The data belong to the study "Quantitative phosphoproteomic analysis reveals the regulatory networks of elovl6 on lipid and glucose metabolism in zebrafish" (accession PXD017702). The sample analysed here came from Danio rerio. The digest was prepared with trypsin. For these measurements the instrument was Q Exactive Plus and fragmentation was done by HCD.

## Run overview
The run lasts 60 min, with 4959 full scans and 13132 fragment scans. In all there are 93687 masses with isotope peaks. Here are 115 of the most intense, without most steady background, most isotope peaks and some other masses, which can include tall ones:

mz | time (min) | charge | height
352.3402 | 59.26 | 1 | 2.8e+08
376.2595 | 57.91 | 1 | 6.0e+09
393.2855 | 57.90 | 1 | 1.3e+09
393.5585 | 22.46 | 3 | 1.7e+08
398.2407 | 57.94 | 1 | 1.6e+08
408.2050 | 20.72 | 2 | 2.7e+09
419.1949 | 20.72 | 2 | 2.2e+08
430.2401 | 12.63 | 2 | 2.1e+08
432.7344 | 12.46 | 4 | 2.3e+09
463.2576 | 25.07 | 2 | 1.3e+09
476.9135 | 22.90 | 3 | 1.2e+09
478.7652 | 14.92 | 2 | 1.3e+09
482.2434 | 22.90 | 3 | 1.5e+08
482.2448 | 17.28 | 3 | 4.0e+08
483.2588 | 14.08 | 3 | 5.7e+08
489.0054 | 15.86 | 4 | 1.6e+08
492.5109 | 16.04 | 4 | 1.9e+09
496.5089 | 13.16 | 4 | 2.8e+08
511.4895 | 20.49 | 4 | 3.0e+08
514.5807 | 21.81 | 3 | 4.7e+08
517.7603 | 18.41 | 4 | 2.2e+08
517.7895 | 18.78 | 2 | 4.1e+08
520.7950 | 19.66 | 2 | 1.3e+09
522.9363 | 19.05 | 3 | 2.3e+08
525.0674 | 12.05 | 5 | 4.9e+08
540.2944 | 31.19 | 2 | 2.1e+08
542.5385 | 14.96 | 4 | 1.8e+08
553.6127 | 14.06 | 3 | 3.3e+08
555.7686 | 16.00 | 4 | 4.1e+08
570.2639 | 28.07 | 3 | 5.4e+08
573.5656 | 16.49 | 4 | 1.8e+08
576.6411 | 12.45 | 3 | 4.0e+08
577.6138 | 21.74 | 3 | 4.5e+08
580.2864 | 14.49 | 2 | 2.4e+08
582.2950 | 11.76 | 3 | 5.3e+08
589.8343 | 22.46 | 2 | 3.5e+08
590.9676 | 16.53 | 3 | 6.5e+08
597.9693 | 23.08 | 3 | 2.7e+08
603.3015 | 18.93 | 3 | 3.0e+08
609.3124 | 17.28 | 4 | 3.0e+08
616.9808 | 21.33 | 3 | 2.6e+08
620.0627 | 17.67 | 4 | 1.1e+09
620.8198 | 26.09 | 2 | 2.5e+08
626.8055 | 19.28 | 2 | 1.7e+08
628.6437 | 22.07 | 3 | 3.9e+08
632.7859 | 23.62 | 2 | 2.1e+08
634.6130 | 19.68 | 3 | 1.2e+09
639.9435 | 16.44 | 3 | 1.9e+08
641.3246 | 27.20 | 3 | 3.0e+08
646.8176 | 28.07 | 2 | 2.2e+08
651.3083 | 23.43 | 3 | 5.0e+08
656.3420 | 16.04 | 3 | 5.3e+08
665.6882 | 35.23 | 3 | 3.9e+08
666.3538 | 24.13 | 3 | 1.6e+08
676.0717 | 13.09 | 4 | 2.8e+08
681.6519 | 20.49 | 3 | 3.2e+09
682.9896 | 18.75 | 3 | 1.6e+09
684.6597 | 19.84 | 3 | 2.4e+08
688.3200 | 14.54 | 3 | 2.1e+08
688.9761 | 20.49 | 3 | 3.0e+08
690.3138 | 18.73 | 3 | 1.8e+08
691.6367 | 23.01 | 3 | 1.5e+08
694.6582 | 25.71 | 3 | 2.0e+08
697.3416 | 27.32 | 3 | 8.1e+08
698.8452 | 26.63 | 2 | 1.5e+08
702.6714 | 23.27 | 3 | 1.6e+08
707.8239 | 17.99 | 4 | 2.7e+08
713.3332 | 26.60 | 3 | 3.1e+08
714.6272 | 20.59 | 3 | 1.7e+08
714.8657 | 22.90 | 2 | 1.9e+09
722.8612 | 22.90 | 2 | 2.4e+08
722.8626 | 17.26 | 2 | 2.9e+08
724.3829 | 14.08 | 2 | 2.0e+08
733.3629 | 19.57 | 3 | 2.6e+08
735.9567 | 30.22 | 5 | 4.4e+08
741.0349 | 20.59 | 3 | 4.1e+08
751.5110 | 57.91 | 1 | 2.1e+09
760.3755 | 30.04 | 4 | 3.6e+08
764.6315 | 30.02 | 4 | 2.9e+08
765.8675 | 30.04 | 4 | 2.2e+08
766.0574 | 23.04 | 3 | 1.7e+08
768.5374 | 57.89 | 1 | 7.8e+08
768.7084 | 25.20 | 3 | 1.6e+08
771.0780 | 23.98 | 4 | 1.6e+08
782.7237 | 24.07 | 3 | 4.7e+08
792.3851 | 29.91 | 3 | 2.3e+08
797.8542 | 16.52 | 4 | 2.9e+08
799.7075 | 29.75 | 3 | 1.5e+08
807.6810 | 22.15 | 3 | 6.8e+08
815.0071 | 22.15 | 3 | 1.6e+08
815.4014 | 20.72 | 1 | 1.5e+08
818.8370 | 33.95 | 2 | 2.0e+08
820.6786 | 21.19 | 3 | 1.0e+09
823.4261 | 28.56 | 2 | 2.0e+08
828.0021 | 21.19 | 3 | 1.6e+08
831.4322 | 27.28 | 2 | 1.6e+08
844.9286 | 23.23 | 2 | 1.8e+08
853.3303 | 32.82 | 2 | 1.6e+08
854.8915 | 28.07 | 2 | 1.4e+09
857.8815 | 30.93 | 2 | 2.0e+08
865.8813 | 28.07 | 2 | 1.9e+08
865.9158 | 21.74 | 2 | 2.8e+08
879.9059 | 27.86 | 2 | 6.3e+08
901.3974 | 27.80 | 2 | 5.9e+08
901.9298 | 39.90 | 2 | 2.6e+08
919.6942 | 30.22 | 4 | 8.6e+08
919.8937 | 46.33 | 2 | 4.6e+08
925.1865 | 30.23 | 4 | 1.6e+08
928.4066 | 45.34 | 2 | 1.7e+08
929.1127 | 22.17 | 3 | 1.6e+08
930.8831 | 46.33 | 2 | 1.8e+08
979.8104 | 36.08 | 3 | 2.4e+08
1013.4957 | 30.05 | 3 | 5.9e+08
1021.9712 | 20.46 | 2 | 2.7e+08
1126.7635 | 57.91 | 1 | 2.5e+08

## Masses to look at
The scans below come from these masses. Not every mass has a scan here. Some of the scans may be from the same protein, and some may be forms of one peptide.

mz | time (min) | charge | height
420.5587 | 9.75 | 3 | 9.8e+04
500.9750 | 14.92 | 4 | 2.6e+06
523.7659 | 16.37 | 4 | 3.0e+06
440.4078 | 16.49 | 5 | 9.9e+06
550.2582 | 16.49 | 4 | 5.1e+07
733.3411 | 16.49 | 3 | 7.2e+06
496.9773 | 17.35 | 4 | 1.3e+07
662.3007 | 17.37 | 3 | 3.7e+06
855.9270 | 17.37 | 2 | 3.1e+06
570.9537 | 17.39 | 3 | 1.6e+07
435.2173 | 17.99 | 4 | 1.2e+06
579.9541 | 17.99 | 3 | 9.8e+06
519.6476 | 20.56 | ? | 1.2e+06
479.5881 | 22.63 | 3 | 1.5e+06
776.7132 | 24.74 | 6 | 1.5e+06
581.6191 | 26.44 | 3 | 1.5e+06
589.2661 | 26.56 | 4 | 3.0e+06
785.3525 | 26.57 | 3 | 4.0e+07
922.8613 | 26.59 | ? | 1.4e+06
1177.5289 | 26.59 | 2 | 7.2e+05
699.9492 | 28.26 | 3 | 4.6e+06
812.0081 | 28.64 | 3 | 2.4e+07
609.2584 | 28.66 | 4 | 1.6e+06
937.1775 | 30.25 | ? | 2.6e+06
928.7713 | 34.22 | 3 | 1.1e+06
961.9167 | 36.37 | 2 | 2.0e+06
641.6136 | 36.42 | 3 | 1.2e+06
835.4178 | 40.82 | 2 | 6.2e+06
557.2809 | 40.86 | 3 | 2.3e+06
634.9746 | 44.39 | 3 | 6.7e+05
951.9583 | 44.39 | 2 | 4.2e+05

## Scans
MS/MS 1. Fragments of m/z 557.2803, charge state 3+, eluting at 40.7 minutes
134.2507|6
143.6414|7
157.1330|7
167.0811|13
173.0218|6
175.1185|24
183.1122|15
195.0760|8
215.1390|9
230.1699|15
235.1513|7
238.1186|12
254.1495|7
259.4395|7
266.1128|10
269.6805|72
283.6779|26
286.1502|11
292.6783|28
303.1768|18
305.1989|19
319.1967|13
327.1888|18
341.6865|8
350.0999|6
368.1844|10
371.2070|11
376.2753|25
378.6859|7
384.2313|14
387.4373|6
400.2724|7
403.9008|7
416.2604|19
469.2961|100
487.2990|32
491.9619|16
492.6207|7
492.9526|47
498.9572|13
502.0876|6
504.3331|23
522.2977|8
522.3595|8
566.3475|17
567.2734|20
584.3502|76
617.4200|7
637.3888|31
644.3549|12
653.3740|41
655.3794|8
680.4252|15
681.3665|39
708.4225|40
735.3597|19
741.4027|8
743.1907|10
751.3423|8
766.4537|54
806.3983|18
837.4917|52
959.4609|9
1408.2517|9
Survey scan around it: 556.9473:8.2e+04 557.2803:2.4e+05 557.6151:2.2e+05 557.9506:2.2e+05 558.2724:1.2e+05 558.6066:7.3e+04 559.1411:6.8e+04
Ranking:
1) [+229.1629]-GLS[+79.9663]PAALS[+79.9663]PALQR 0.99
From: Ess-2-splicing factor homolog (ess2, F1QAX0)
Assigned peaks: b3-H3PO4 469.2961 | y5 584.3502 | y7-H3PO4 766.4537 | y8-H3PO4 837.4917 | y6-H3PO4 653.3740 | b6-H3PO4 708.4225 | y4 487.2990 | b5-H3PO4 637.3888 | y5++ 292.6783 | y1 175.1185 | b3 567.2734 | b5 735.3597 | y3 416.2604 | y2 303.1768 | y6-H3PO4++ 327.1888 | b6 806.3983 | b4-H3PO4 566.3475 | cleaved tag 230.1699 | y2-NH3 286.1502 | y6 751.3423 | b2 400.2724

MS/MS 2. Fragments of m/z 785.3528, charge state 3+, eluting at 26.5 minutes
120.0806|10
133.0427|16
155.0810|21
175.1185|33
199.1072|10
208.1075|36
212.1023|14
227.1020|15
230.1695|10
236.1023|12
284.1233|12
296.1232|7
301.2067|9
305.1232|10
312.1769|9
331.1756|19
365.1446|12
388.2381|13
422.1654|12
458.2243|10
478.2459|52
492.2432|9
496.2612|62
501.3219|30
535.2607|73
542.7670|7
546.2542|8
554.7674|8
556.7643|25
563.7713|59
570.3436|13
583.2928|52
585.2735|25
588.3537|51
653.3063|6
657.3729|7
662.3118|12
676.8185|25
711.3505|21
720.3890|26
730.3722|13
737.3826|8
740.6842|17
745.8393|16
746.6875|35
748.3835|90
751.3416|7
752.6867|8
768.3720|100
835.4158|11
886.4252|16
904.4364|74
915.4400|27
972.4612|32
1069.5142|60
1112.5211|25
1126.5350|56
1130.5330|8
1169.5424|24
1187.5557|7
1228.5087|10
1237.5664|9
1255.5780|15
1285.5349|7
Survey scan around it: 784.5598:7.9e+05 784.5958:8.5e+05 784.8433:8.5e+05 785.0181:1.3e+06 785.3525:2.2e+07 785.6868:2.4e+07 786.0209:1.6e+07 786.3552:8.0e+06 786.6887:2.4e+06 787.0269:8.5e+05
Ranking:
1) [+229.1629]-ASLSC[+57.0215]SS[+79.9663]PEGPGFGQSPSHR 0.98
From: Terminal uridylyltransferase 7 (tut7, A0AC58JMP8)
Assigned peaks: y7 768.3720 | b5 748.3835 | b7-H3PO4 904.4364 | y10++ 535.2607 | y4 496.2612 | y10 1069.5142 | y11++ 563.7713 | y11 1126.5350 | y4-H2O 478.2459 | y5 583.2928 | b4 588.3537 | y1 175.1185 | y9 972.4612 | b3 501.3219 | y8 915.4400 | a5 720.3890 | y13++ 676.8185 | y6 711.3505 | int. GP 155.0810 | immonium C(cam) 133.0427 | y12 1255.5780 | int. PE 227.1020 | int. GPG 212.1023 | b2 388.2381 | b5-H2O 730.3722 | b4-H2O 570.3436 | int. PEG 284.1233 | b6 835.4158 | b9 1228.5087 | cleaved tag 230.1695 | y8++ 458.2243 | int. PE-CO 199.1072 | immonium F 120.0806 | y12-H2O 1237.5664 | b1 301.2067 | y2 312.1769 | prec-H3PO4+++ 752.6867 | b9-H3PO4 1130.5330 | y11-H2O++ 554.7674 | y7-NH3 751.3416 | b10-H3PO4 1187.5557 | b10 1285.5349

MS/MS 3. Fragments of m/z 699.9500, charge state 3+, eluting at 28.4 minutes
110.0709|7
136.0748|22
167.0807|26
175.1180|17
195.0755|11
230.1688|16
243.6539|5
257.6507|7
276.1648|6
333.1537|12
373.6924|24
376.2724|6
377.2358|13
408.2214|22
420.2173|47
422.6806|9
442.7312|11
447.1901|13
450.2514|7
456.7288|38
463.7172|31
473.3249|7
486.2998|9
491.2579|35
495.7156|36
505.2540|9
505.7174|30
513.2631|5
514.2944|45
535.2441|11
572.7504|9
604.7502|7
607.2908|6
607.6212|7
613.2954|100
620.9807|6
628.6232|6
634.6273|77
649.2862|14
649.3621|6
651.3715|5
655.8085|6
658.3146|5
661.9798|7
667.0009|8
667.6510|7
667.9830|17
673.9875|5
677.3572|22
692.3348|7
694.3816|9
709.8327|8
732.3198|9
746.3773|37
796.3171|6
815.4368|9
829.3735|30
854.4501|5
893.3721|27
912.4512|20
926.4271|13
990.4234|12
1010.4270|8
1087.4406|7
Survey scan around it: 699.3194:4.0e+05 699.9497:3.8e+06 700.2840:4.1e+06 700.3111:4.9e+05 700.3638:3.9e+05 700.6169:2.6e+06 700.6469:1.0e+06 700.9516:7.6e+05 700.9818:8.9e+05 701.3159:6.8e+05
Ranking:
1) [+229.1629]-FHYS[+79.9663]PS[+79.9663]PPM[+15.9949]NN[+0.9840]GTSR 0.70
From: GATA-binding protein 6 (gata6, Q6NW63), if the peptide is right
Assigned peaks: y4 420.2173 | b2 514.2944 | b4-H3PO4 746.3773 | y9++ 495.7156 | y9-CH4SO++ 463.7172 | b6-H3PO4++ 505.7174 | y8-CH4SO 829.3735 | y8 893.3721 | b4-H3PO4++ 373.6924 | immonium Y 136.0748 | b3 677.3572 | y1 175.1180 | cleaved tag 230.1688 | y6 649.2862 | y8++ 447.1901 | b1 377.2358 | y9-CH4SO 926.4271 | y9 990.4234 | y5 535.2441 | b4++ 422.6806 | y7-CH4SO 732.3198 | a2 486.2998 | b6-H3PO4 1010.4270 | b2++ 257.6507 | immonium H 110.0709 | a3 649.3621 | y7 796.3171

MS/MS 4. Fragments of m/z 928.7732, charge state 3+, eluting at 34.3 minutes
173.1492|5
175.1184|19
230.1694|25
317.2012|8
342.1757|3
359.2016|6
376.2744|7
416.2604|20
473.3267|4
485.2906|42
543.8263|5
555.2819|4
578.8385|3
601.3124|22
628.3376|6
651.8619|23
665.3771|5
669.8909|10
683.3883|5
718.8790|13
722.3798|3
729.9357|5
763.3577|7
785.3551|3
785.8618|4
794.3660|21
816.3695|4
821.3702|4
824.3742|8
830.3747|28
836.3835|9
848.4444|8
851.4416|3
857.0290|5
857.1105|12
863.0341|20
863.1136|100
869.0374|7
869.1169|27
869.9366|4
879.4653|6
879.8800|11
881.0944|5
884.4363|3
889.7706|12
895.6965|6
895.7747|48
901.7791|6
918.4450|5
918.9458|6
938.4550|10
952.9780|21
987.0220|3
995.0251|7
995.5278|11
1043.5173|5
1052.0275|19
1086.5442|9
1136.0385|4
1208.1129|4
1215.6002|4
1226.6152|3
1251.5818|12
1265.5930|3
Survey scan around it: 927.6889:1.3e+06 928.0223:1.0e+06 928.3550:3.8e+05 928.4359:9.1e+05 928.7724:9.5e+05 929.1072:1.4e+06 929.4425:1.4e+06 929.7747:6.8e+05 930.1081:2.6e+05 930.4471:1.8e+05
Ranking:
1) [+229.1629]-SVS[+79.9663]PTPS[+79.9663]FSSDSEK[+229.1629]TPDQIR selected as M+1 0.40
2) [+229.1629]-SVS[+79.9663]PTPSFSS[+79.9663]DSEK[+229.1629]TPDQIR selected as M+1 0.20
3) [+229.1629]-SVS[+79.9663]PTPSFS[+79.9663]SDSEK[+229.1629]TPDQIR selected as M+1 0.20
The peaks do not settle the modification site.
From: Zinc fingers and homeoboxes protein 2a isoform X1 (zhx2a, A0AC58HFM6)
Assigned peaks, assuming the first: prec-H3PO4+++ 895.7747 | b3-H3PO4 485.2906 | cleaved tag 230.1694 | y9++ 651.8619 | y15-H3PO4++ 952.9780 | y3 416.2604 | y17-H3PO4++ 1052.0275 | y1 175.1184 | b1 317.2012 | b5-H2O 763.3577 | y5 628.3376 | y7++ 543.8263 | b5-H3PO4 683.3883 | y13++ 869.9366

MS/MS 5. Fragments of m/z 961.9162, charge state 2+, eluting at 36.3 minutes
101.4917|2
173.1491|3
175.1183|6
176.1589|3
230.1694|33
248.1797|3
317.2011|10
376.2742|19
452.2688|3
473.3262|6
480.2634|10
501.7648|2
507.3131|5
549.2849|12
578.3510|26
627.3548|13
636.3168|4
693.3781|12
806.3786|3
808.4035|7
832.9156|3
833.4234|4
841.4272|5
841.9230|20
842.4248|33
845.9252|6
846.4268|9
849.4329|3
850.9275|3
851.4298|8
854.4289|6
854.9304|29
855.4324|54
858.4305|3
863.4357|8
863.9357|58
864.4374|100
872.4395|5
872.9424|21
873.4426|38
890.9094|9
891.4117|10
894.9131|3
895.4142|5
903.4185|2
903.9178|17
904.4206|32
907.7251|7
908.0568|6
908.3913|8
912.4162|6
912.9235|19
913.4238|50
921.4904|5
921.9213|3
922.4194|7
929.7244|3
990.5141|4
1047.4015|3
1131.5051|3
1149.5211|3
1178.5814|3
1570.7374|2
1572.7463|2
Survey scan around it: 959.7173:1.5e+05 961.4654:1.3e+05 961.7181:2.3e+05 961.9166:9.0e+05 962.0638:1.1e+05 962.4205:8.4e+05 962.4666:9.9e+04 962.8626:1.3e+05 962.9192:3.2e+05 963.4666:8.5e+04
Ranking:
1) [+229.1629]-SYS[+79.9663]STS[+79.9663]IDDAMK[+229.1629] 0.90
2) [+229.1629]-SYS[+79.9663]ST[+79.9663]SIDDAMK[+229.1629] 0.05
The peaks do not settle the modification site.
From: RalBP1-associated Eps domain-containing protein 2 isoform X1 (reps2, A0A8M2B9B6)
Assigned peaks, assuming the first: cleaved tag 230.1694 | y3 578.3510 | y1 376.2742 | prec-H3PO4++ 912.9235 | b3-H3PO4 549.2849 | y4 693.3781 | b1 317.2011 | b2 480.2634 | y5 808.4035 | y2 507.3131 | y6 921.4904 | y7-H3PO4 990.5141 | b4-H3PO4 636.3168 | a2 452.2688 | y9-H3PO4 1178.5814

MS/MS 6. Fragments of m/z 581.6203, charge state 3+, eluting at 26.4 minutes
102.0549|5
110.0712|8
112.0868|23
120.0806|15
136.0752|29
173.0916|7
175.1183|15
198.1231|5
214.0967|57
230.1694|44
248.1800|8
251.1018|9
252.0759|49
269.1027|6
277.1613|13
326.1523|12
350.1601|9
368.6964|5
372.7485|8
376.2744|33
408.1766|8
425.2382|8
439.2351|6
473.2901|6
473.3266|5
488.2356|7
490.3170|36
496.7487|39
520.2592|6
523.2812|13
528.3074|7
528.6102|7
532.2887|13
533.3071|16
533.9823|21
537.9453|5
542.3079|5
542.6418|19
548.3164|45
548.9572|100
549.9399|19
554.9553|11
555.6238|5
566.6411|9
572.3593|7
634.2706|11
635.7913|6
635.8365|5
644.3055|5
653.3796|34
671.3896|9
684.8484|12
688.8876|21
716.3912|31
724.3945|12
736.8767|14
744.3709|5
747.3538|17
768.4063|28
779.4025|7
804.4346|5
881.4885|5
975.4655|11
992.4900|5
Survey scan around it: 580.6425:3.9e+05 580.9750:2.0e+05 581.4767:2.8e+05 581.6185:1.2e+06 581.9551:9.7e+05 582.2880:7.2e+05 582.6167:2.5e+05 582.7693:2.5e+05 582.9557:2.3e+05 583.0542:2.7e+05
Ranking: no confident match

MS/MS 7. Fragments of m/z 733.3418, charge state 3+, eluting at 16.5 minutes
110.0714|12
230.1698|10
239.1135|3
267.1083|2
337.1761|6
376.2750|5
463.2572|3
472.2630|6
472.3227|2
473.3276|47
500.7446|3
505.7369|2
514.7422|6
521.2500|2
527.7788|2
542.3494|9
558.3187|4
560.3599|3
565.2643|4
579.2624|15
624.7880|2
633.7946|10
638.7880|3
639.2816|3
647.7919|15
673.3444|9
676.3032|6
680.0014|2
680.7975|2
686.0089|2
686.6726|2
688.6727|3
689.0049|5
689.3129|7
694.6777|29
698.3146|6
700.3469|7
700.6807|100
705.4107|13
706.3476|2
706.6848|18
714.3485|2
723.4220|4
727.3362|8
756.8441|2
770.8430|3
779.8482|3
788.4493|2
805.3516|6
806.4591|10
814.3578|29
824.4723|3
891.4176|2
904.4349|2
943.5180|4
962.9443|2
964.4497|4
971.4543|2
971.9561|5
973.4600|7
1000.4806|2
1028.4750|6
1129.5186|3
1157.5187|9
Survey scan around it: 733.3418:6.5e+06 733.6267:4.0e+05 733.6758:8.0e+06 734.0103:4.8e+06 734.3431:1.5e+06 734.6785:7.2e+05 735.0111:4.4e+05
Ranking:
1) [+229.1629]-GRDDMSHEHTYS[+79.9663]PK[+229.1629] 0.75
2) [+229.1629]-GRDDMSHEHT[+79.9663]YSPK[+229.1629] 0.25
The peaks do not settle the modification site.
From: Terminal uridylyltransferase 7 (tut7, A0AC58JMP8)
Assigned peaks, assuming the first: prec-H3PO4+++ 700.6807 | y2 473.3276 | b12-H3PO4++ 814.3578 | b9++ 647.7919 | b8++ 579.2624 | y4-H3PO4 705.4107 | immonium H 110.0714 | cleaved tag 230.1698 | y5-H3PO4 806.4591 | b4 673.3444 | b8 1157.5187 | y3-H3PO4 542.3494 | prec-H2O+++ 727.3362 | b10-H2O++ 689.3129 | y6-H3PO4++ 472.2630 | b4++ 337.1761 | b7++ 514.7422 | b10++ 698.3146 | b7 1028.4750 | y1 376.2750 | b3 558.3187 | y6-H3PO4 943.5180 | b9-H2O++ 638.7880 | b11++ 779.8482 | b11-H2O++ 770.8430 | int. HT 239.1135 | b9-NH3++ 639.2816 | a8 1129.5186 | int. HE 267.1083 | y6++ 521.2500 | a7 1000.4806 | b6 891.4176 | y10-H3PO4++ 714.3485 | b7-H2O++ 505.7369 | y5 904.4349

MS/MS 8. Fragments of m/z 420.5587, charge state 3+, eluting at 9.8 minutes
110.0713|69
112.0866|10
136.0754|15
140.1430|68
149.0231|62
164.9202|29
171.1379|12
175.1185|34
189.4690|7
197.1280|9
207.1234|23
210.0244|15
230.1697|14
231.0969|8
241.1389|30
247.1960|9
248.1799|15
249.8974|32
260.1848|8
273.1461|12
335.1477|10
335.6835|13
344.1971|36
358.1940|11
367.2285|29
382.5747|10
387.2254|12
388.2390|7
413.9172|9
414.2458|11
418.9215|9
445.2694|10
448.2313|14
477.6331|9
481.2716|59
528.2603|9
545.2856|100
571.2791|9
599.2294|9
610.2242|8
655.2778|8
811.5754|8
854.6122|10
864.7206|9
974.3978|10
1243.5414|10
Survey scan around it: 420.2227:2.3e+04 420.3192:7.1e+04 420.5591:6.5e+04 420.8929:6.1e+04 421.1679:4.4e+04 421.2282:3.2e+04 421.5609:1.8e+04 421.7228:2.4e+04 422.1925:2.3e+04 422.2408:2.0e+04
Ranking:
1) [+229.1629]-HNPHPLC[+57.0215]R 0.95
From: Genetic suppressor element 1 (gse1, Q1LWL6)
Assigned peaks: y4 545.2856 | immonium H 110.0713 | b2 481.2716 | y1 175.1185 | b2++ 241.1389 | b1 367.2285 | cleaved tag 230.1697 | y3 448.2313 | y4++ 273.1461 | b4++ 358.1940 | y2 335.1477 | immonium R-NH3 112.0866 | y4-NH3 528.2603

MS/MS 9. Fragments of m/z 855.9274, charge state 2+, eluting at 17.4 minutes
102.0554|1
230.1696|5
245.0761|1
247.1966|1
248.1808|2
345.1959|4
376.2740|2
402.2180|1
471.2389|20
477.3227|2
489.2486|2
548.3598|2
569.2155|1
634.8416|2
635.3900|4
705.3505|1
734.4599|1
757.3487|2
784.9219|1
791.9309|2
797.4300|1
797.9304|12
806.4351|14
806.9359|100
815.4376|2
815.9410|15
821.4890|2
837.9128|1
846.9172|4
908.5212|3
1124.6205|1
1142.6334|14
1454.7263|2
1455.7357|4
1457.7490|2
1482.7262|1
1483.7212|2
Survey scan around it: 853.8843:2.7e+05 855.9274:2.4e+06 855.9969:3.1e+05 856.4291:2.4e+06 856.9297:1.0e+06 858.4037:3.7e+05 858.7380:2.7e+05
Ranking:
1) [+229.1629]-DGS[+79.9663]PHSSVSATK[+229.1629] 0.99
From: Periphilin-1 isoform X2 (pphln1, A0AC58J8I3)
Assigned peaks: prec-H3PO4++ 806.9359 | b3-H3PO4 471.2389 | y9 1142.6334 | cleaved tag 230.1696 | prec-H2O++ 846.9172 | b1 345.1959 | y4 635.3900 | y7 908.5212 | y2 477.3227 | y1 376.2740 | y6 821.4890 | y3 548.3598 | y11-H3PO4++ 634.8416 | y5 734.4599 | b5-H3PO4 705.3505 | b2 402.2180 | y9-H2O 1124.6205 | b3 569.2155

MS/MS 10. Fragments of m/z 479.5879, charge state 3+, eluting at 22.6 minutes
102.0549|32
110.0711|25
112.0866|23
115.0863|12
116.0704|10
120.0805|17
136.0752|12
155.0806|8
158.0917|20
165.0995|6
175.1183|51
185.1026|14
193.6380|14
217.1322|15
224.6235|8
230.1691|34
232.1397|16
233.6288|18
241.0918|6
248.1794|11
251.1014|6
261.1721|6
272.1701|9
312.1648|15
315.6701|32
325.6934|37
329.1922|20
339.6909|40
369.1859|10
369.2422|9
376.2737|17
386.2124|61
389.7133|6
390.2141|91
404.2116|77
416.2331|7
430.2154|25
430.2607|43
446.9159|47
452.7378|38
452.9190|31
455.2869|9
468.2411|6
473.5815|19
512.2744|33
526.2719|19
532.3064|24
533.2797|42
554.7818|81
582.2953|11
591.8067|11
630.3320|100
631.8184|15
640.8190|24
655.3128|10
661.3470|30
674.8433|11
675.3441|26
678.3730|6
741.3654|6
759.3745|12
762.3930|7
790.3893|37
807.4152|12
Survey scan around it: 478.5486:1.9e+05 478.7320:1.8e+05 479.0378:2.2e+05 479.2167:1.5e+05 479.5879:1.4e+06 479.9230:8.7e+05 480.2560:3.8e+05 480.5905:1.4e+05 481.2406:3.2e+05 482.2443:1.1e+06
Ranking:
1) [+229.1629]-RYEEPFGPGR 0.99
From: Periphilin-1 isoform X2 (pphln1, A0AC58J8I3)
Assigned peaks: y6 630.3320 | b7++ 554.7818 | b4++ 404.2116 | y4 386.2124 | y1 175.1183 | y5 533.2797 | b3++ 339.6909 | b5++ 452.7378 | b4-NH3 790.3893 | cleaved tag 230.1691 | immonium E 102.0549 | y6++ 315.6701 | b3-NH3 661.3470 | b2-NH3 532.3064 | immonium R-NH3 112.0866 | y1-NH3 158.0917 | y3 329.1922 | prec-H2O+++ 473.5815 | b6++ 526.2719 | immonium F 120.0805 | y2 232.1397 | b9++ 631.8184 | y3-NH3 312.1648 | b1++ 193.6380 | b4 807.4152 | immonium Y 136.0752 | y7 759.3745 | y4-NH3 369.1859 | int. GP 155.0806 | b3 678.3730 | y7-H2O 741.3654 | y3++ 165.0995

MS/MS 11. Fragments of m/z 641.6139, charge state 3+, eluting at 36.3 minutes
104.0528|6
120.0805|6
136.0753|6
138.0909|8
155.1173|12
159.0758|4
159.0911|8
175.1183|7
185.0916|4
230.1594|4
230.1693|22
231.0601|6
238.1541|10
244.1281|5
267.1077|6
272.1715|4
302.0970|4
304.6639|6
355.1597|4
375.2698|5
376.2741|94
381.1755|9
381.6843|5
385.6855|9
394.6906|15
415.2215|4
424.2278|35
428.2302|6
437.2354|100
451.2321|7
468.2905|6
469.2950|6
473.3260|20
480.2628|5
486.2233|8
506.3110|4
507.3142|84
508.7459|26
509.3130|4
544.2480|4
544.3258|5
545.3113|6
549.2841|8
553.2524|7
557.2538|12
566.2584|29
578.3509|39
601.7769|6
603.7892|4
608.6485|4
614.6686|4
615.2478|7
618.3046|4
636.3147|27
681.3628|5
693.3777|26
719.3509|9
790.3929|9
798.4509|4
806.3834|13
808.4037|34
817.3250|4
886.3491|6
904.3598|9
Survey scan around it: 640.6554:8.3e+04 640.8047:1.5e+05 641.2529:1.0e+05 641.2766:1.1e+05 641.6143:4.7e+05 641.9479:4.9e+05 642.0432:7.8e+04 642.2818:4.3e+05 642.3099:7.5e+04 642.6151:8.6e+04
Ranking:
1) [+229.1629]-SYS[+79.9663]STS[+79.9663]IDDAMK[+229.1629] 0.40
2) [+229.1629]-SYS[+79.9663]ST[+79.9663]SIDDAMK[+229.1629] 0.30
3) [+229.1629]-SYSS[+79.9663]T[+79.9663]SIDDAMK[+229.1629] 0.10
4) [+229.1629]-SYSS[+79.9663]TS[+79.9663]IDDAMK[+229.1629] 0.10
The peaks do not settle the modification site.
From: RalBP1-associated Eps domain-containing protein 2 isoform X1 (reps2, A0A8M2B9B6)
Assigned peaks, assuming the first: y1 376.2741 | y2 507.3142 | y3 578.3509 | y5 808.4037 | b4-H3PO4 636.3147 | y4 693.3777 | cleaved tag 230.1693 | b6-H3PO4 904.3598 | y5-H2O 790.3929 | b3-H3PO4 549.2841 | int. DD 231.0601 | immonium Y 136.0753 | immonium M 104.0528 | b2 480.2628 | b5-H2O 817.3250 | int. DDA 302.0970

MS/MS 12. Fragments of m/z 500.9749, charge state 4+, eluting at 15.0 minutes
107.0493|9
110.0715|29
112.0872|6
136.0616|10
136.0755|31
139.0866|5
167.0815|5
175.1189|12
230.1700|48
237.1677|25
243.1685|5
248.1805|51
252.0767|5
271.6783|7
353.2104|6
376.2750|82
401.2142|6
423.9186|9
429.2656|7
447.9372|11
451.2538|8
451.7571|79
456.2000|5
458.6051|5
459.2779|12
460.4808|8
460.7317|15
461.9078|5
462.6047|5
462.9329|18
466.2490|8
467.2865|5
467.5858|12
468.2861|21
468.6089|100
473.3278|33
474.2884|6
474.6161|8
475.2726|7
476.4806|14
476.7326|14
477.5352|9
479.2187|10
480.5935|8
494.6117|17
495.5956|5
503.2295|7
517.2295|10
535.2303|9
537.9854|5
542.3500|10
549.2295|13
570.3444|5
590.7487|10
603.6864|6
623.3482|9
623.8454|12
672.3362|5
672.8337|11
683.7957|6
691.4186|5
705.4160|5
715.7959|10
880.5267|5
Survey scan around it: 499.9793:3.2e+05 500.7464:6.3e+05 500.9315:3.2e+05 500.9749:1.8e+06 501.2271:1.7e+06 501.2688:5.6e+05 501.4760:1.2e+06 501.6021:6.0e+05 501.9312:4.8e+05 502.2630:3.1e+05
Ranking:
1) [+229.1629]-DDM[+15.9949]SHEHTYS[+79.9663]PK[+229.1629] 0.85
From: Terminal uridylyltransferase 7 (tut7, A0AC58JMP8)
Assigned peaks: y1 376.2750 | cleaved tag 230.1700 | y2 473.3278 | immonium Y 136.0755 | immonium H 110.0715 | y2++ 237.1677 | prec-H3PO4++++ 476.4806 | prec-H3PO4++++ isotope 476.7326 | b7++ 549.2295 | y3-H3PO4 542.3500 | b8-H2O++ 590.7487 | b10-H3PO4++ 715.7959 | y3-H3PO4++ 271.6783 | y4-H3PO4++ 353.2104 | y4-H3PO4 705.4160

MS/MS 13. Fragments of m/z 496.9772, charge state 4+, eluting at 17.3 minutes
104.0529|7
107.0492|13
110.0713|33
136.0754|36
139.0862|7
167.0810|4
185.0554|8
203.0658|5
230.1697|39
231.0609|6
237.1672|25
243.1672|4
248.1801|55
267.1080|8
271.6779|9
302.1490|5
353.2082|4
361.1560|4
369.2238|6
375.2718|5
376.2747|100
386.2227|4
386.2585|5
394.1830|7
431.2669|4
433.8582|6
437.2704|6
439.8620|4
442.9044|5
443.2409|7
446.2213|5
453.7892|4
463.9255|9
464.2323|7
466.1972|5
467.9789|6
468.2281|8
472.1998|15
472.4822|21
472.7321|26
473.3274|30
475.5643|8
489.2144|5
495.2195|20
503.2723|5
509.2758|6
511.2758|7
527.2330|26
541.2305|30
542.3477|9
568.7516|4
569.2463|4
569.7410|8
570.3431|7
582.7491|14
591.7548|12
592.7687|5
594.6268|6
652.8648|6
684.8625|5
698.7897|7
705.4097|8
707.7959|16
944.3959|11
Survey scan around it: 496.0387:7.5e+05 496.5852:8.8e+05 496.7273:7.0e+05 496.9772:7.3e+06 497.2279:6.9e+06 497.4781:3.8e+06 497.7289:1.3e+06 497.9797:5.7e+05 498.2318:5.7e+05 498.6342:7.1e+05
Compared with scan 12, the neutral mass is about 15.99 Da lighter. Shared peaks include that scan's y1, y2 and y2++. Shifted by that mass, divided by the ion's charge: scan 12's b7++ to 541.2305.
Ranking:
1) [+229.1629]-DDMSHEHTYS[+79.9663]PK[+229.1629] 0.99
From: Terminal uridylyltransferase 7 (tut7, A0AC58JMP8)
Assigned peaks: y1 376.2747 | cleaved tag 230.1697 | immonium Y 136.0754 | immonium H 110.0713 | y2 473.3274 | b7++ 541.2305 | prec-H3PO4++++ isotope 472.7321 | y2++ 237.1672 | prec-H3PO4++++ 472.4822 | b10-H3PO4++ 707.7959 | b8-H2O++ 582.7491 | b8++ 591.7548 | b6 944.3959 | y3-H3PO4 542.3477 | y3-H3PO4++ 271.6779 | y4-H3PO4 705.4097 | int. HE 267.1080 | immonium M 104.0529 | b7+++ 361.1560 | y4-H3PO4++ 353.2082

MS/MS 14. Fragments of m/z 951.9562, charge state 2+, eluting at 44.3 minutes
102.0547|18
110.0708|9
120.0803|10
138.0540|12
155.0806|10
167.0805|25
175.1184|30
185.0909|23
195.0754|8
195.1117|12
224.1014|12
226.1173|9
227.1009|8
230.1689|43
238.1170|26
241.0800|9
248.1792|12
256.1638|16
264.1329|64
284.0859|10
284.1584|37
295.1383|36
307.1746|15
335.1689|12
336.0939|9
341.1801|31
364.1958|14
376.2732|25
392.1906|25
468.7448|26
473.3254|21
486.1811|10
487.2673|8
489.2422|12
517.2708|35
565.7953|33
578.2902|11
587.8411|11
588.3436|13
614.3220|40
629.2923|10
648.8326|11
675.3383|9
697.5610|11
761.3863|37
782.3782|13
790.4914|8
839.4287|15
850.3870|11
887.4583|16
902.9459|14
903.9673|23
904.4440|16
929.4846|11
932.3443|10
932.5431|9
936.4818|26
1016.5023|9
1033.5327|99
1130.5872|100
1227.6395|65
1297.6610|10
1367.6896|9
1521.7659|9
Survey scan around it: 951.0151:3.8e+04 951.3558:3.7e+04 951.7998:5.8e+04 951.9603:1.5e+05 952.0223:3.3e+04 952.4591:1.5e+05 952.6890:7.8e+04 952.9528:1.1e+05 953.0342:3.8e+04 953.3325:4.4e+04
Ranking:
1) [+42.0106]-AAVGPAS[+79.9663]PPPPPLWMHR 0.99
From: Phosphatidylinositol 3,4,5-trisphosphate 5-phosphatase 2A (inppl1a, Q2I6J1)
Assigned peaks: y9 1130.5872 | y8 1033.5327 | y10 1227.6395 | y10++ 614.3220 | b3 284.1584 | y14-H3PO4++ 761.3863 | y8++ 517.2708 | y9++ 565.7953 | b4 341.1801 | y1 175.1184 | y7 936.4818 | b2-H2O 167.0805 | b2 185.0909 | a3 256.1638 | y6 839.4287 | int. PP 195.1117 | y11-H3PO4++ 648.8326 | b7-H3PO4 578.2902 | int. GP 155.0806 | y4 629.2923 | int. GPA 226.1173 | y12-H3PO4 1367.6896 | b8-H3PO4 675.3383 | y8-NH3 1016.5023 | int. PAS[+79.9663] 336.0939 | immonium H 110.0708 | y14-H3PO4 1521.7659

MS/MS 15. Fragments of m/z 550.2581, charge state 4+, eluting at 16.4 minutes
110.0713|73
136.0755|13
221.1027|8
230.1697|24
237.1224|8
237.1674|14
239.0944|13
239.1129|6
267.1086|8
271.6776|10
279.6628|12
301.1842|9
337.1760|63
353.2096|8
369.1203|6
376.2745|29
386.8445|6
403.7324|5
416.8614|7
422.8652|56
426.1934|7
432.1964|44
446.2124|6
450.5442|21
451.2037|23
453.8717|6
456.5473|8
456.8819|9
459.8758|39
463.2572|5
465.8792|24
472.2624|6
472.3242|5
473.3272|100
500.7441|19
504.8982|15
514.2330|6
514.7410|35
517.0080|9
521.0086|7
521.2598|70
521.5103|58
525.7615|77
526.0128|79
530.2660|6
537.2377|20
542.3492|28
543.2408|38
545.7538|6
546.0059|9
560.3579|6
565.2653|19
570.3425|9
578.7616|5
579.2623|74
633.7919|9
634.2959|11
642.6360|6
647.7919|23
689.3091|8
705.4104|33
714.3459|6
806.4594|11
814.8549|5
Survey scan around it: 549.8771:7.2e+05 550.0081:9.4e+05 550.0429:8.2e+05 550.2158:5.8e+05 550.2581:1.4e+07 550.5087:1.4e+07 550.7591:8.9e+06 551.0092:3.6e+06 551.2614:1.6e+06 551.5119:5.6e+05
Relative to scan 13, the neutral mass is about 213.12 Da heavier. Shared peaks include scan 13's y1, y2 and y2++. Shifted by that mass, divided by the ion's charge: scan 13's b7++ to 647.7919 (b9++ here), b7+++ to 432.1964 (b9+++ here).
Ranking:
1) [+229.1629]-GRDDMSHEHTYS[+79.9663]PK[+229.1629] 0.98
From: Terminal uridylyltransferase 7 (tut7, A0AC58JMP8)
Assigned peaks: y2 473.3272 | prec-H3PO4++++ isotope 526.0128 | prec-H3PO4++++ 525.7615 | b8++ 579.2623 | immonium H 110.0713 | b4++ 337.1760 | b9+++ 432.1964 | b7++ 514.7410 | y4-H3PO4 705.4104 | y1 376.2745 | y3-H3PO4 542.3492 | b10+++ 465.8792 | cleaved tag 230.1697 | b9++ 647.7919 | y2++ 237.1674 | immonium Y 136.0755 | b3++ 279.6628 | y5-H3PO4 806.4594 | y3-H3PO4++ 271.6776 | prec-H2O++++ isotope 546.0059 | y4-H3PO4++ 353.2096 | int. HE 267.1086 | b10-H2O++ 689.3091 | int. HT-H2O 221.1027 | y10-H3PO4++ 714.3459 | int. HT 239.1129 | y6-H3PO4++ 472.2624 | prec-H2O++++ 545.7538 | b6++ 446.2124 | y5-H3PO4++ 403.7324

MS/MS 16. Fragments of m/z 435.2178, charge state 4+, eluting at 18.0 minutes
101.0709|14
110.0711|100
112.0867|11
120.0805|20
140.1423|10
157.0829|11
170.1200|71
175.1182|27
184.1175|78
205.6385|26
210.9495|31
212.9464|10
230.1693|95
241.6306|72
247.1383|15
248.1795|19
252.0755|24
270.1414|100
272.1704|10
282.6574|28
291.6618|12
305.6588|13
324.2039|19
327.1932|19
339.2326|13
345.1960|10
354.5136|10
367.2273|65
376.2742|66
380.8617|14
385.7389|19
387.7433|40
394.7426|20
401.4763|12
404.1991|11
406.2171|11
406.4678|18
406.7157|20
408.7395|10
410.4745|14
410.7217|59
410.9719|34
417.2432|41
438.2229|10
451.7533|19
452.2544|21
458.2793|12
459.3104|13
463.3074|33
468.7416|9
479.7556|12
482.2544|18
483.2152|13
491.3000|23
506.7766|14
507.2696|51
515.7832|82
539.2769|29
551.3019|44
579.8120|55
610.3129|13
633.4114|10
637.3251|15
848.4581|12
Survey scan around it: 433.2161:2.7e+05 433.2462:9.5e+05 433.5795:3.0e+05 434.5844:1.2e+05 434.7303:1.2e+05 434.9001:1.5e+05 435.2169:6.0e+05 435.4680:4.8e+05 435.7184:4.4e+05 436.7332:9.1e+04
Ranking:
1) [+229.1629]-HDGAQS[+79.9663]WRDK[+229.1629] 0.99
From: Terminal uridylyltransferase 7 (tut7, A0AC58JMP8)
Assigned peaks: b3++ 270.1414 | immonium H 110.0711 | cleaved tag 230.1693 | y6-H3PO4++ 515.7832 | b1++ 184.1175 | b2++ 241.6306 | y1 376.2742 | b1 367.2273 | prec-H3PO4++++ 410.7217 | y8-H3PO4++ 579.8120 | y7-H3PO4++ 551.3019 | y4++ 417.2432 | prec-H3PO4++++ isotope 410.9719 | b3 539.2769 | y2 491.3000 | y5-H3PO4++ isotope 452.2544 | y5-H3PO4++ 451.7533 | y3++ 324.2039 | b2 482.2544 | y9-H3PO4++ 637.3251 | immonium Q 101.0709 | a1 339.2326 | b4++ 305.6588 | b4 610.3129 | immonium R-NH3 112.0867 | b6-H3PO4++ 404.1991

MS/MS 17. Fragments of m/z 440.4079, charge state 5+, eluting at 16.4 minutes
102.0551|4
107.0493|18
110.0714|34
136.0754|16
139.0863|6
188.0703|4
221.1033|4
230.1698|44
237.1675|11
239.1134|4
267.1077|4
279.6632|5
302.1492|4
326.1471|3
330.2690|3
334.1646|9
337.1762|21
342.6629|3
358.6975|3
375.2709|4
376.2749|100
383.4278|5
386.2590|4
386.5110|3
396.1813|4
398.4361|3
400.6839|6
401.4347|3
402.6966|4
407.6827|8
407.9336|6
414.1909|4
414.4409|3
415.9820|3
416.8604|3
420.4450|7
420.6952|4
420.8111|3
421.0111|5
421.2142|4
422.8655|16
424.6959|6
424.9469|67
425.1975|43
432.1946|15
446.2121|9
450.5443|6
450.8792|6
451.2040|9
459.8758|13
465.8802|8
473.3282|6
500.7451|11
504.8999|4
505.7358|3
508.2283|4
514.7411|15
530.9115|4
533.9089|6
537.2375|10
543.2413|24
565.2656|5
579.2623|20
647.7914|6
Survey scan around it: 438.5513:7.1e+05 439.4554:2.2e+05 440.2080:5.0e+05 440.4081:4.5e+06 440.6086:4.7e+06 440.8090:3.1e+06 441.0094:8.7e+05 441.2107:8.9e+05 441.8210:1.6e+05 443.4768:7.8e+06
Same neutral mass as scan 15, at another charge and at about the same time. Shared peaks include scan 15's b7++, b8++, b9++, b9+++, b10+++, y1, y2 and y2++.
Ranking:
1) [+229.1629]-GRDDMSHEHTYS[+79.9663]PK[+229.1629] 0.60
2) [+229.1629]-GRDDMSHEHTY[+79.9663]SPK[+229.1629] 0.20
3) [+229.1629]-GRDDMSHEHT[+79.9663]YSPK[+229.1629] 0.20
The peaks do not settle the modification site.
From: Terminal uridylyltransferase 7 (tut7, A0AC58JMP8)
Assigned peaks, assuming the first: y1 376.2749 | cleaved tag 230.1698 | immonium H 110.0714 | b4++ 337.1762 | b8++ 579.2623 | immonium Y 136.0754 | b9+++ 432.1946 | b7++ 514.7411 | y2++ 237.1675 | b6++ 446.2121 | b10+++ 465.8802 | y2 473.3282 | b9++ 647.7914 | b3++ 279.6632 | prec-H3PO4^5 isotope 421.0111 | b5++ 402.6966 | prec-H3PO4^5 2nd isotope 421.2142 | int. HE 267.1077 | int. HT-H2O 221.1033 | immonium E 102.0551 | int. HT 239.1134 | b7-H2O++ 505.7358 | prec-H3PO4^5 420.8111 | b8+++ 386.5110

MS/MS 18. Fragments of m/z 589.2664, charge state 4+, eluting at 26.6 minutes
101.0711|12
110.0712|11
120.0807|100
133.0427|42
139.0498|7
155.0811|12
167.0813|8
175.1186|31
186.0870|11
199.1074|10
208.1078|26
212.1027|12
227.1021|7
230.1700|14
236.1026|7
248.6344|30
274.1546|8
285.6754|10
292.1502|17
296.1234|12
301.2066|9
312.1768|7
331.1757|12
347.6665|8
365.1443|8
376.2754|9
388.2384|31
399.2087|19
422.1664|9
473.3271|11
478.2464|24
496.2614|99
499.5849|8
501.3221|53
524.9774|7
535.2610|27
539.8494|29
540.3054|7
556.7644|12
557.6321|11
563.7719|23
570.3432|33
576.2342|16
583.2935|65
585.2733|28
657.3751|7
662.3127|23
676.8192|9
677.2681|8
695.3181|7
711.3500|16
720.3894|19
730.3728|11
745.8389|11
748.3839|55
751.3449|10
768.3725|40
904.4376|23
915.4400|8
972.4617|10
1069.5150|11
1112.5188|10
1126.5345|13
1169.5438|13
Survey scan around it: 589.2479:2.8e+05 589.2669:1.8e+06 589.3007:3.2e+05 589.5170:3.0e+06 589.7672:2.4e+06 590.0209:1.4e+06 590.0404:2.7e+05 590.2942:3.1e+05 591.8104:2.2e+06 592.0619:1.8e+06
Same neutral mass as scan 2, at another charge and at about the same time. The peaks in common include that scan's y7, y8, y9, y10, y10++, y11, y11++ and y13++.
Ranking:
1) [+229.1629]-ASLSC[+57.0215]SS[+79.9663]PEGPGFGQSPSHR 0.75
2) [+229.1629]-ASLS[+79.9663]C[+57.0215]SSPEGPGFGQSPSHR 0.15
3) [+229.1629]-ASLSC[+57.0215]S[+79.9663]SPEGPGFGQSPSHR 0.05
The peaks do not settle the modification site.
From: Terminal uridylyltransferase 7 (tut7, A0AC58JMP8)
Assigned peaks, assuming the first: immonium F 120.0807 | y4 496.2614 | y5 583.2935 | b5 748.3839 | b3 501.3221 | immonium C(cam) 133.0427 | y7 768.3725 | b4-H2O 570.3432 | b2 388.2384 | y1 175.1186 | y4++ 248.6344 | y10++ 535.2610 | y4-H2O 478.2464 | b7-H3PO4 904.4376 | y11++ 563.7719 | a5 720.3894 | y3 399.2087 | y5++ 292.1502 | y6 711.3500 | cleaved tag 230.1700 | y11 1126.5345 | int. GP 155.0811 | int. GPG 212.1027 | immonium Q 101.0711 | a3 473.3271 | immonium H 110.0712 | int. GQ 186.0870 | b5-H2O 730.3728 | y10 1069.5150 | y7-NH3 751.3449 | int. PE-CO 199.1074 | y9 972.4617 | b1 301.2066 | y13++ 676.8192 | y8 915.4400 | y6-NH3++ 347.6665 | int. PE 227.1021 | y2 312.1768

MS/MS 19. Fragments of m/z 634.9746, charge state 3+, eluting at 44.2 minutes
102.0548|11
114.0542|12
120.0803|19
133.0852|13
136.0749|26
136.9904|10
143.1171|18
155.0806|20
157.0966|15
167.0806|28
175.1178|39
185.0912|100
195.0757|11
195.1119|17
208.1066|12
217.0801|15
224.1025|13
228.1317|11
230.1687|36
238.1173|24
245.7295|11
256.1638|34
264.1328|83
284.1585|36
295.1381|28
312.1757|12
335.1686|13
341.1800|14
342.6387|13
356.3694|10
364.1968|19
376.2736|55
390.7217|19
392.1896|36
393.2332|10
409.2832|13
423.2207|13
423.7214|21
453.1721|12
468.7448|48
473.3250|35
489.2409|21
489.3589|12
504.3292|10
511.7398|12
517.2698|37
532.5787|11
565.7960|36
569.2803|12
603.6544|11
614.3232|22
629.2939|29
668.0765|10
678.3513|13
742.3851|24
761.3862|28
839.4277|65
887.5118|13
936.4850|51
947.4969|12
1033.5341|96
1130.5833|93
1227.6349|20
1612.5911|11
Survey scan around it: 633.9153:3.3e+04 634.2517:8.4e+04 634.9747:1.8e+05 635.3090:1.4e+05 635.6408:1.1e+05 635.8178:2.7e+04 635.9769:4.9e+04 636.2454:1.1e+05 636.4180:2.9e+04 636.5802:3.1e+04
The same neutral mass as scan 14, at another charge and at about the same time. Shared peaks include that scan's y6, y7, y8, y8++, y9, y9++, y10 and y10++.
Ranking:
1) [+42.0106]-AAVGPAS[+79.9663]PPPPPLWMHR 0.99
From: Phosphatidylinositol 3,4,5-trisphosphate 5-phosphatase 2A (inppl1a, Q2I6J1)
Assigned peaks: b2 185.0912 | y8 1033.5341 | y9 1130.5833 | y6 839.4277 | y7 936.4850 | y7++ 468.7448 | y1 175.1178 | y8++ 517.2698 | y9++ 565.7960 | b3 284.1585 | a3 256.1638 | y4 629.2939 | b2-H2O 167.0806 | y14-H3PO4++ 761.3862 | y10++ 614.3232 | y10 1227.6349 | int. GP 155.0806 | int. PP 195.1119 | a2 157.0966 | b4 341.1800 | b1 114.0542 | y2 312.1757 | int. AVG 228.1317

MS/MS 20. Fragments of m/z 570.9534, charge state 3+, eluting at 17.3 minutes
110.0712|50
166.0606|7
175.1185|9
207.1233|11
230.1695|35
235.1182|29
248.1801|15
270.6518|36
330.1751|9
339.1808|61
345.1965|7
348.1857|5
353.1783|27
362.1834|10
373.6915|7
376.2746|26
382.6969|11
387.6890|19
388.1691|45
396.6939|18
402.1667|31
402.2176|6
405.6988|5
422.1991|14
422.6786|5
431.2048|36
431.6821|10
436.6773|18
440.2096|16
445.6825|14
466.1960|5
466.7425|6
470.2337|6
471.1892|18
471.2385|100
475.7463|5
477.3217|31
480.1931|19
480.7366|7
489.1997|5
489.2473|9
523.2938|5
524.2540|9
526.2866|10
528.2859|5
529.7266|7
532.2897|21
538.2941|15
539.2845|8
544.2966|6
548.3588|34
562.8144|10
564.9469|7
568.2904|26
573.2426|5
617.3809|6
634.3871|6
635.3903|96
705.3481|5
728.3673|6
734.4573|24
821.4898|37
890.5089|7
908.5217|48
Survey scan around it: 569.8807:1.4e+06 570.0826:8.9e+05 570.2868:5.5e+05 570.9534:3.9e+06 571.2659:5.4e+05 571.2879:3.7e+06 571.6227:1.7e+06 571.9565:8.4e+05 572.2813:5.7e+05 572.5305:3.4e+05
The same neutral mass as scan 9, at another charge and at about the same time. Shared peaks include that scan's b2, y1, y2, y3, y4, y5, y6 and y7.
Ranking:
1) [+229.1629]-DGS[+79.9663]PHSSVSATK[+229.1629] 0.99
From: Periphilin-1 isoform X2 (pphln1, A0AC58J8I3)
Assigned peaks: b3-H3PO4 471.2385 | y4 635.3903 | immonium H 110.0712 | y7 908.5217 | y6 821.4898 | cleaved tag 230.1695 | y3 548.3588 | y2 477.3217 | b5++ 402.1667 | int. PH 235.1182 | b5-H3PO4++ 353.1783 | b4-H3PO4 568.2904 | y1 376.2746 | y5 734.4573 | b7-H2O++ 480.1931 | b6-H2O++ 436.6773 | b6-H3PO4++ 396.6939 | b7-H3PO4++ 440.2096 | prec-H3PO4+++ 538.2941 | b6++ 445.6825 | int. PH-CO 207.1233 | y9-H2O++ 562.8144 | y7-H2O 890.5089 | b1 345.1965 | prec-H2O+++ 564.9469 | b8-H2O++ 529.7266 | y4-H2O 617.3809 | b2 402.2176 | b7++ 489.1997 | y8++ 523.2938 | b5-H3PO4 705.3481 | b9-H2O++ 573.2426

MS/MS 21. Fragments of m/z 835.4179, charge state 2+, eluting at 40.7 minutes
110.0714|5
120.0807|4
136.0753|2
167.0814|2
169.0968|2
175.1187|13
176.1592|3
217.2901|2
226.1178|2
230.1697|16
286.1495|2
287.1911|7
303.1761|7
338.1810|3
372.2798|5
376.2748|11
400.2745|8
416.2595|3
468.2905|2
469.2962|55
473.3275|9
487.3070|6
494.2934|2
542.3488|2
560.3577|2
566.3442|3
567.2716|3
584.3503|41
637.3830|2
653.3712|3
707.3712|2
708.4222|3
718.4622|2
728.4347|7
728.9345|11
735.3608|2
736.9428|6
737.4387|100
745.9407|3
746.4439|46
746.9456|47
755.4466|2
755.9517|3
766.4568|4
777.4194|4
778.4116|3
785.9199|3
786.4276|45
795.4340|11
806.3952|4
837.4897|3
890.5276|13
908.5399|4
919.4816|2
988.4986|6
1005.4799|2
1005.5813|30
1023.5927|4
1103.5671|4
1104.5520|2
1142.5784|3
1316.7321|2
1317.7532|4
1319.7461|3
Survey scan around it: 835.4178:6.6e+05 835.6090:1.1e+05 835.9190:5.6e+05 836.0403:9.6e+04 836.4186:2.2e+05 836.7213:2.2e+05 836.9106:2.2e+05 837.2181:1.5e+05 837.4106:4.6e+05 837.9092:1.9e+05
Same neutral mass as scan 1, in a different charge state and at about the same time. Recurring here: that scan's b2, b3, b5, b6, y1, y2, y3 and y5.
Ranking:
1) [+229.1629]-GLS[+79.9663]PAALS[+79.9663]PALQR 0.99
From: Ess-2-splicing factor homolog (ess2, F1QAX0)
Assigned peaks: b3-H3PO4 469.2962 | prec-H3PO4++ 786.4276 | y5 584.3503 | y10-H3PO4 1005.5813 | cleaved tag 230.1697 | y1 175.1187 | b2 400.2745 | b1 287.1911 | y2 303.1761 | b8-H3PO4 988.4986 | a2 372.2798 | y10 1103.5671 | y7-H3PO4 766.4568 | b6 806.3952 | y8-H3PO4 837.4897 | y3 416.2595 | b3 567.2716 | b6-H3PO4 708.4222 | b4-H3PO4 566.3442 | y6-H3PO4 653.3712 | y2-NH3 286.1495 | b7 919.4816 | b5-H3PO4 637.3830 | a5 707.3712 | int. PA 169.0968 | b5 735.3608

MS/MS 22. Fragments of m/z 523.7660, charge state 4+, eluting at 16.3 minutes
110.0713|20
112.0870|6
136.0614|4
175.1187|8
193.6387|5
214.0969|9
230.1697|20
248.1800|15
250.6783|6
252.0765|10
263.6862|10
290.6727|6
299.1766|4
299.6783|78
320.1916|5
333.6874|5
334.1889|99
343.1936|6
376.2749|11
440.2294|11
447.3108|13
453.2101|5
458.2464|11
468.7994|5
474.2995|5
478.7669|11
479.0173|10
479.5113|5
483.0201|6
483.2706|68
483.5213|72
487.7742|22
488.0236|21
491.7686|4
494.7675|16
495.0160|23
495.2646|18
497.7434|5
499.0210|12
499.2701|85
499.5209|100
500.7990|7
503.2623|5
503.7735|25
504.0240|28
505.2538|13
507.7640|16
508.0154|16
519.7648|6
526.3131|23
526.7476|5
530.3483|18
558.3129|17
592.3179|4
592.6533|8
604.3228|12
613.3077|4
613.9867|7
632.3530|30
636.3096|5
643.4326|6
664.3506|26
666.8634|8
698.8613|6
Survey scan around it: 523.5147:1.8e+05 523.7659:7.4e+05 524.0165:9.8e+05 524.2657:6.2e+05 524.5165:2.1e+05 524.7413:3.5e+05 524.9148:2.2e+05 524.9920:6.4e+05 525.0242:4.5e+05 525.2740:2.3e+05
Ranking:
1) [+229.1629]-RPDS[+79.9663]PDDRHIM[+15.9949]AK[+229.1629] 0.99
From: Zinc finger RNA-binding protein (zfr2, A0A8M2B8G8)
Assigned peaks: prec-H3PO4++++ isotope 499.5209 | b4-H3PO4++ 334.1889 | prec-H3PO4++++ 499.2701 | b3++ 299.6783 | y9-CH4SO++ 632.3530 | y9++ 664.3506 | y7-CH4SO++ 526.3131 | cleaved tag 230.1697 | immonium H 110.0713 | y3-CH4SO 530.3483 | y7++ 558.3129 | prec-CH4SO++++ isotope 508.0154 | prec-CH4SO++++ 507.7640 | y2 447.3108 | y1 376.2749 | b6-H3PO4++ 440.2294 | y6++ 500.7990 | y10-H3PO4++ 698.8613 | immonium R-NH3 112.0870 | b3-H2O++ 290.6727 | y4-CH4SO 643.4326 | b1++ 193.6387 | b7-H3PO4++ 497.7434 | y6-CH4SO++ 468.7994

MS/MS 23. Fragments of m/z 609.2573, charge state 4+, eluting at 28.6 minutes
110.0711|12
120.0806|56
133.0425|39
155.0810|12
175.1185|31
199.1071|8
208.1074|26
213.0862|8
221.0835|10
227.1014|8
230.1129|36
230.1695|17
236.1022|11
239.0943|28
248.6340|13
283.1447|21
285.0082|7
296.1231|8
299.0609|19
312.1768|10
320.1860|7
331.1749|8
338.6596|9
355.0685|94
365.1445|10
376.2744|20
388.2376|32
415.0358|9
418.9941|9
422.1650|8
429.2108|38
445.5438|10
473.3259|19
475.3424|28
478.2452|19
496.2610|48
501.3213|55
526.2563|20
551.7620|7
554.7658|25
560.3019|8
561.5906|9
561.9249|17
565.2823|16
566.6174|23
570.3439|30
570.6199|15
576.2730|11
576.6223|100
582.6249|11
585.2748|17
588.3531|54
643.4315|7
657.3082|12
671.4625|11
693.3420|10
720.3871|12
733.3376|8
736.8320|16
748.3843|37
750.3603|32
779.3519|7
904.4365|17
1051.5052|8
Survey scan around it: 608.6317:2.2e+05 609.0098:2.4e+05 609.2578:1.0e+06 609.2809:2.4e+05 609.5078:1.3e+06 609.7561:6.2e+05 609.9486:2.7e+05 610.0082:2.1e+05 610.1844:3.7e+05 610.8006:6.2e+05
Against scan 2, this peptide measures about 79.96 Da heavier. Recurring here: scan 2's b2, b3, b4, b5, y1, y2 and y4.
Ranking:
1) [+229.1629]-ASLSC[+57.0215]SS[+79.9663]PEGPGFGQS[+79.9663]PSHR 0.90
2) [+229.1629]-ASLSC[+57.0215]S[+79.9663]SPEGPGFGQS[+79.9663]PSHR 0.10
The peaks do not settle the modification site.
From: Terminal uridylyltransferase 7 (tut7, A0AC58JMP8)
Assigned peaks, assuming the first: immonium F 120.0806 | b3 501.3213 | b4 588.3531 | y4 496.2610 | immonium C(cam) 133.0425 | b5 748.3843 | b2 388.2376 | y7-H3PO4 750.3603 | y1 175.1185 | b4-H2O 570.3439 | y11-H3PO4++ 554.7658 | y5-H3PO4++ 283.1447 | y10-H3PO4++ 526.2563 | a3 473.3259 | y4-H2O 478.2452 | cleaved tag 230.1695 | b7-H3PO4 904.4365 | y5-H3PO4 565.2823 | y4++ 248.6340 | immonium H 110.0711 | int. GP 155.0810 | a5 720.3871 | y6-H3PO4 693.3420 | y2 312.1768 | int. PE 227.1014 | y10-H3PO4 1051.5052 | int. PE-CO 199.1071

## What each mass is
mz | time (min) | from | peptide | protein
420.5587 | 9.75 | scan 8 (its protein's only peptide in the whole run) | [+229.1629]-HNPHPLC[+57.0215]R | gse1 (rests on one peptide)
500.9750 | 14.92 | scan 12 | [+229.1629]-DDM[+15.9949]SHEHTYS[+79.9663]PK[+229.1629] | tut7
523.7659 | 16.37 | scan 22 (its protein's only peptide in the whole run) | [+229.1629]-RPDS[+79.9663]PDDRHIM[+15.9949]AK[+229.1629] | zfr2 (rests on one peptide)
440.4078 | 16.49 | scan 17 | [+229.1629]-GRDDMSHEHTYS[+79.9663]PK[+229.1629] (site uncertain) | tut7
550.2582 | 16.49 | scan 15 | [+229.1629]-GRDDMSHEHTYS[+79.9663]PK[+229.1629] | tut7
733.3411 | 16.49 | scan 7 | [+229.1629]-GRDDMSHEHTYS[+79.9663]PK[+229.1629] (site uncertain) | tut7
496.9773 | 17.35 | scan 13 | [+229.1629]-DDMSHEHTYS[+79.9663]PK[+229.1629] | tut7
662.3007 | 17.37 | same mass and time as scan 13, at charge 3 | [+229.1629]-DDMSHEHTYS[+79.9663]PK[+229.1629] | tut7
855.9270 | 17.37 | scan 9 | [+229.1629]-DGS[+79.9663]PHSSVSATK[+229.1629] | pphln1
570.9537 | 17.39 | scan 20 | [+229.1629]-DGS[+79.9663]PHSSVSATK[+229.1629] | pphln1
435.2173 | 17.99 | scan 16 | [+229.1629]-HDGAQS[+79.9663]WRDK[+229.1629] | tut7
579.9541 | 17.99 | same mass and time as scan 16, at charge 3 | [+229.1629]-HDGAQS[+79.9663]WRDK[+229.1629] | tut7
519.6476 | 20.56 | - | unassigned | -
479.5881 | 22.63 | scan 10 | [+229.1629]-RYEEPFGPGR | pphln1
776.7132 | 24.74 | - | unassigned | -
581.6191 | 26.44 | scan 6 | unassigned | -
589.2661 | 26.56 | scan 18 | [+229.1629]-ASLSC[+57.0215]SS[+79.9663]PEGPGFGQSPSHR (site uncertain) | tut7
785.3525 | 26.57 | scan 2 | [+229.1629]-ASLSC[+57.0215]SS[+79.9663]PEGPGFGQSPSHR | tut7
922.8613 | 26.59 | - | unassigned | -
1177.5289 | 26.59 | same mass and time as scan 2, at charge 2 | [+229.1629]-ASLSC[+57.0215]SS[+79.9663]PEGPGFGQSPSHR | tut7
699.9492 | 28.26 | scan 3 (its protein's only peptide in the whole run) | [+229.1629]-FHYS[+79.9663]PS[+79.9663]PPM[+15.9949]NN[+0.9840]GTSR (uncertain) | gata6, if the peptide is right (rests on one peptide)
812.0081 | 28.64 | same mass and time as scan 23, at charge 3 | [+229.1629]-ASLSC[+57.0215]SS[+79.9663]PEGPGFGQS[+79.9663]PSHR (site uncertain) | tut7
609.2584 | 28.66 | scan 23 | [+229.1629]-ASLSC[+57.0215]SS[+79.9663]PEGPGFGQS[+79.9663]PSHR (site uncertain) | tut7
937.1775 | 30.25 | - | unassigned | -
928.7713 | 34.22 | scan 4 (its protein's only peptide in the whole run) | [+229.1629]-SVS[+79.9663]PTPS[+79.9663]FSSDSEK[+229.1629]TPDQIR selected as M+1 (site uncertain) | zhx2a (rests on one peptide)
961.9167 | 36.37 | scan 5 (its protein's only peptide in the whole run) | [+229.1629]-SYS[+79.9663]STS[+79.9663]IDDAMK[+229.1629] (site uncertain) | reps2 (rests on one peptide)
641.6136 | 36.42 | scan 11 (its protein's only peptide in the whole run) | [+229.1629]-SYS[+79.9663]STS[+79.9663]IDDAMK[+229.1629] (site uncertain) | reps2 (rests on one peptide)
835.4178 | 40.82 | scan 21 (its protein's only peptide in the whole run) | [+229.1629]-GLS[+79.9663]PAALS[+79.9663]PALQR | ess2 (rests on one peptide)
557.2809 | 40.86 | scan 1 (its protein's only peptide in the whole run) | [+229.1629]-GLS[+79.9663]PAALS[+79.9663]PALQR | ess2 (rests on one peptide)
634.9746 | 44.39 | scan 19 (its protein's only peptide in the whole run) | [+42.0106]-AAVGPAS[+79.9663]PPPPPLWMHR | inppl1a (rests on one peptide)
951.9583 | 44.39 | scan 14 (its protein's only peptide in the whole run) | [+42.0106]-AAVGPAS[+79.9663]PPPPPLWMHR | inppl1a (rests on one peptide)

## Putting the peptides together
- Scans 2, 7, 12, 13, 15, 16, 17, 18 and 23: 4 peptides of Terminal uridylyltransferase 7 (tut7, A0AC58JMP8). These scans cover residues 30-43, 50-69 and 93-102 of its 1198 residues.
- Scans 9, 10 and 20: 2 peptides of Periphilin-1 isoform X2 (pphln1, A0AC58J8I3). These scans cover residues 217-226 and 243-254 of its 362 residues.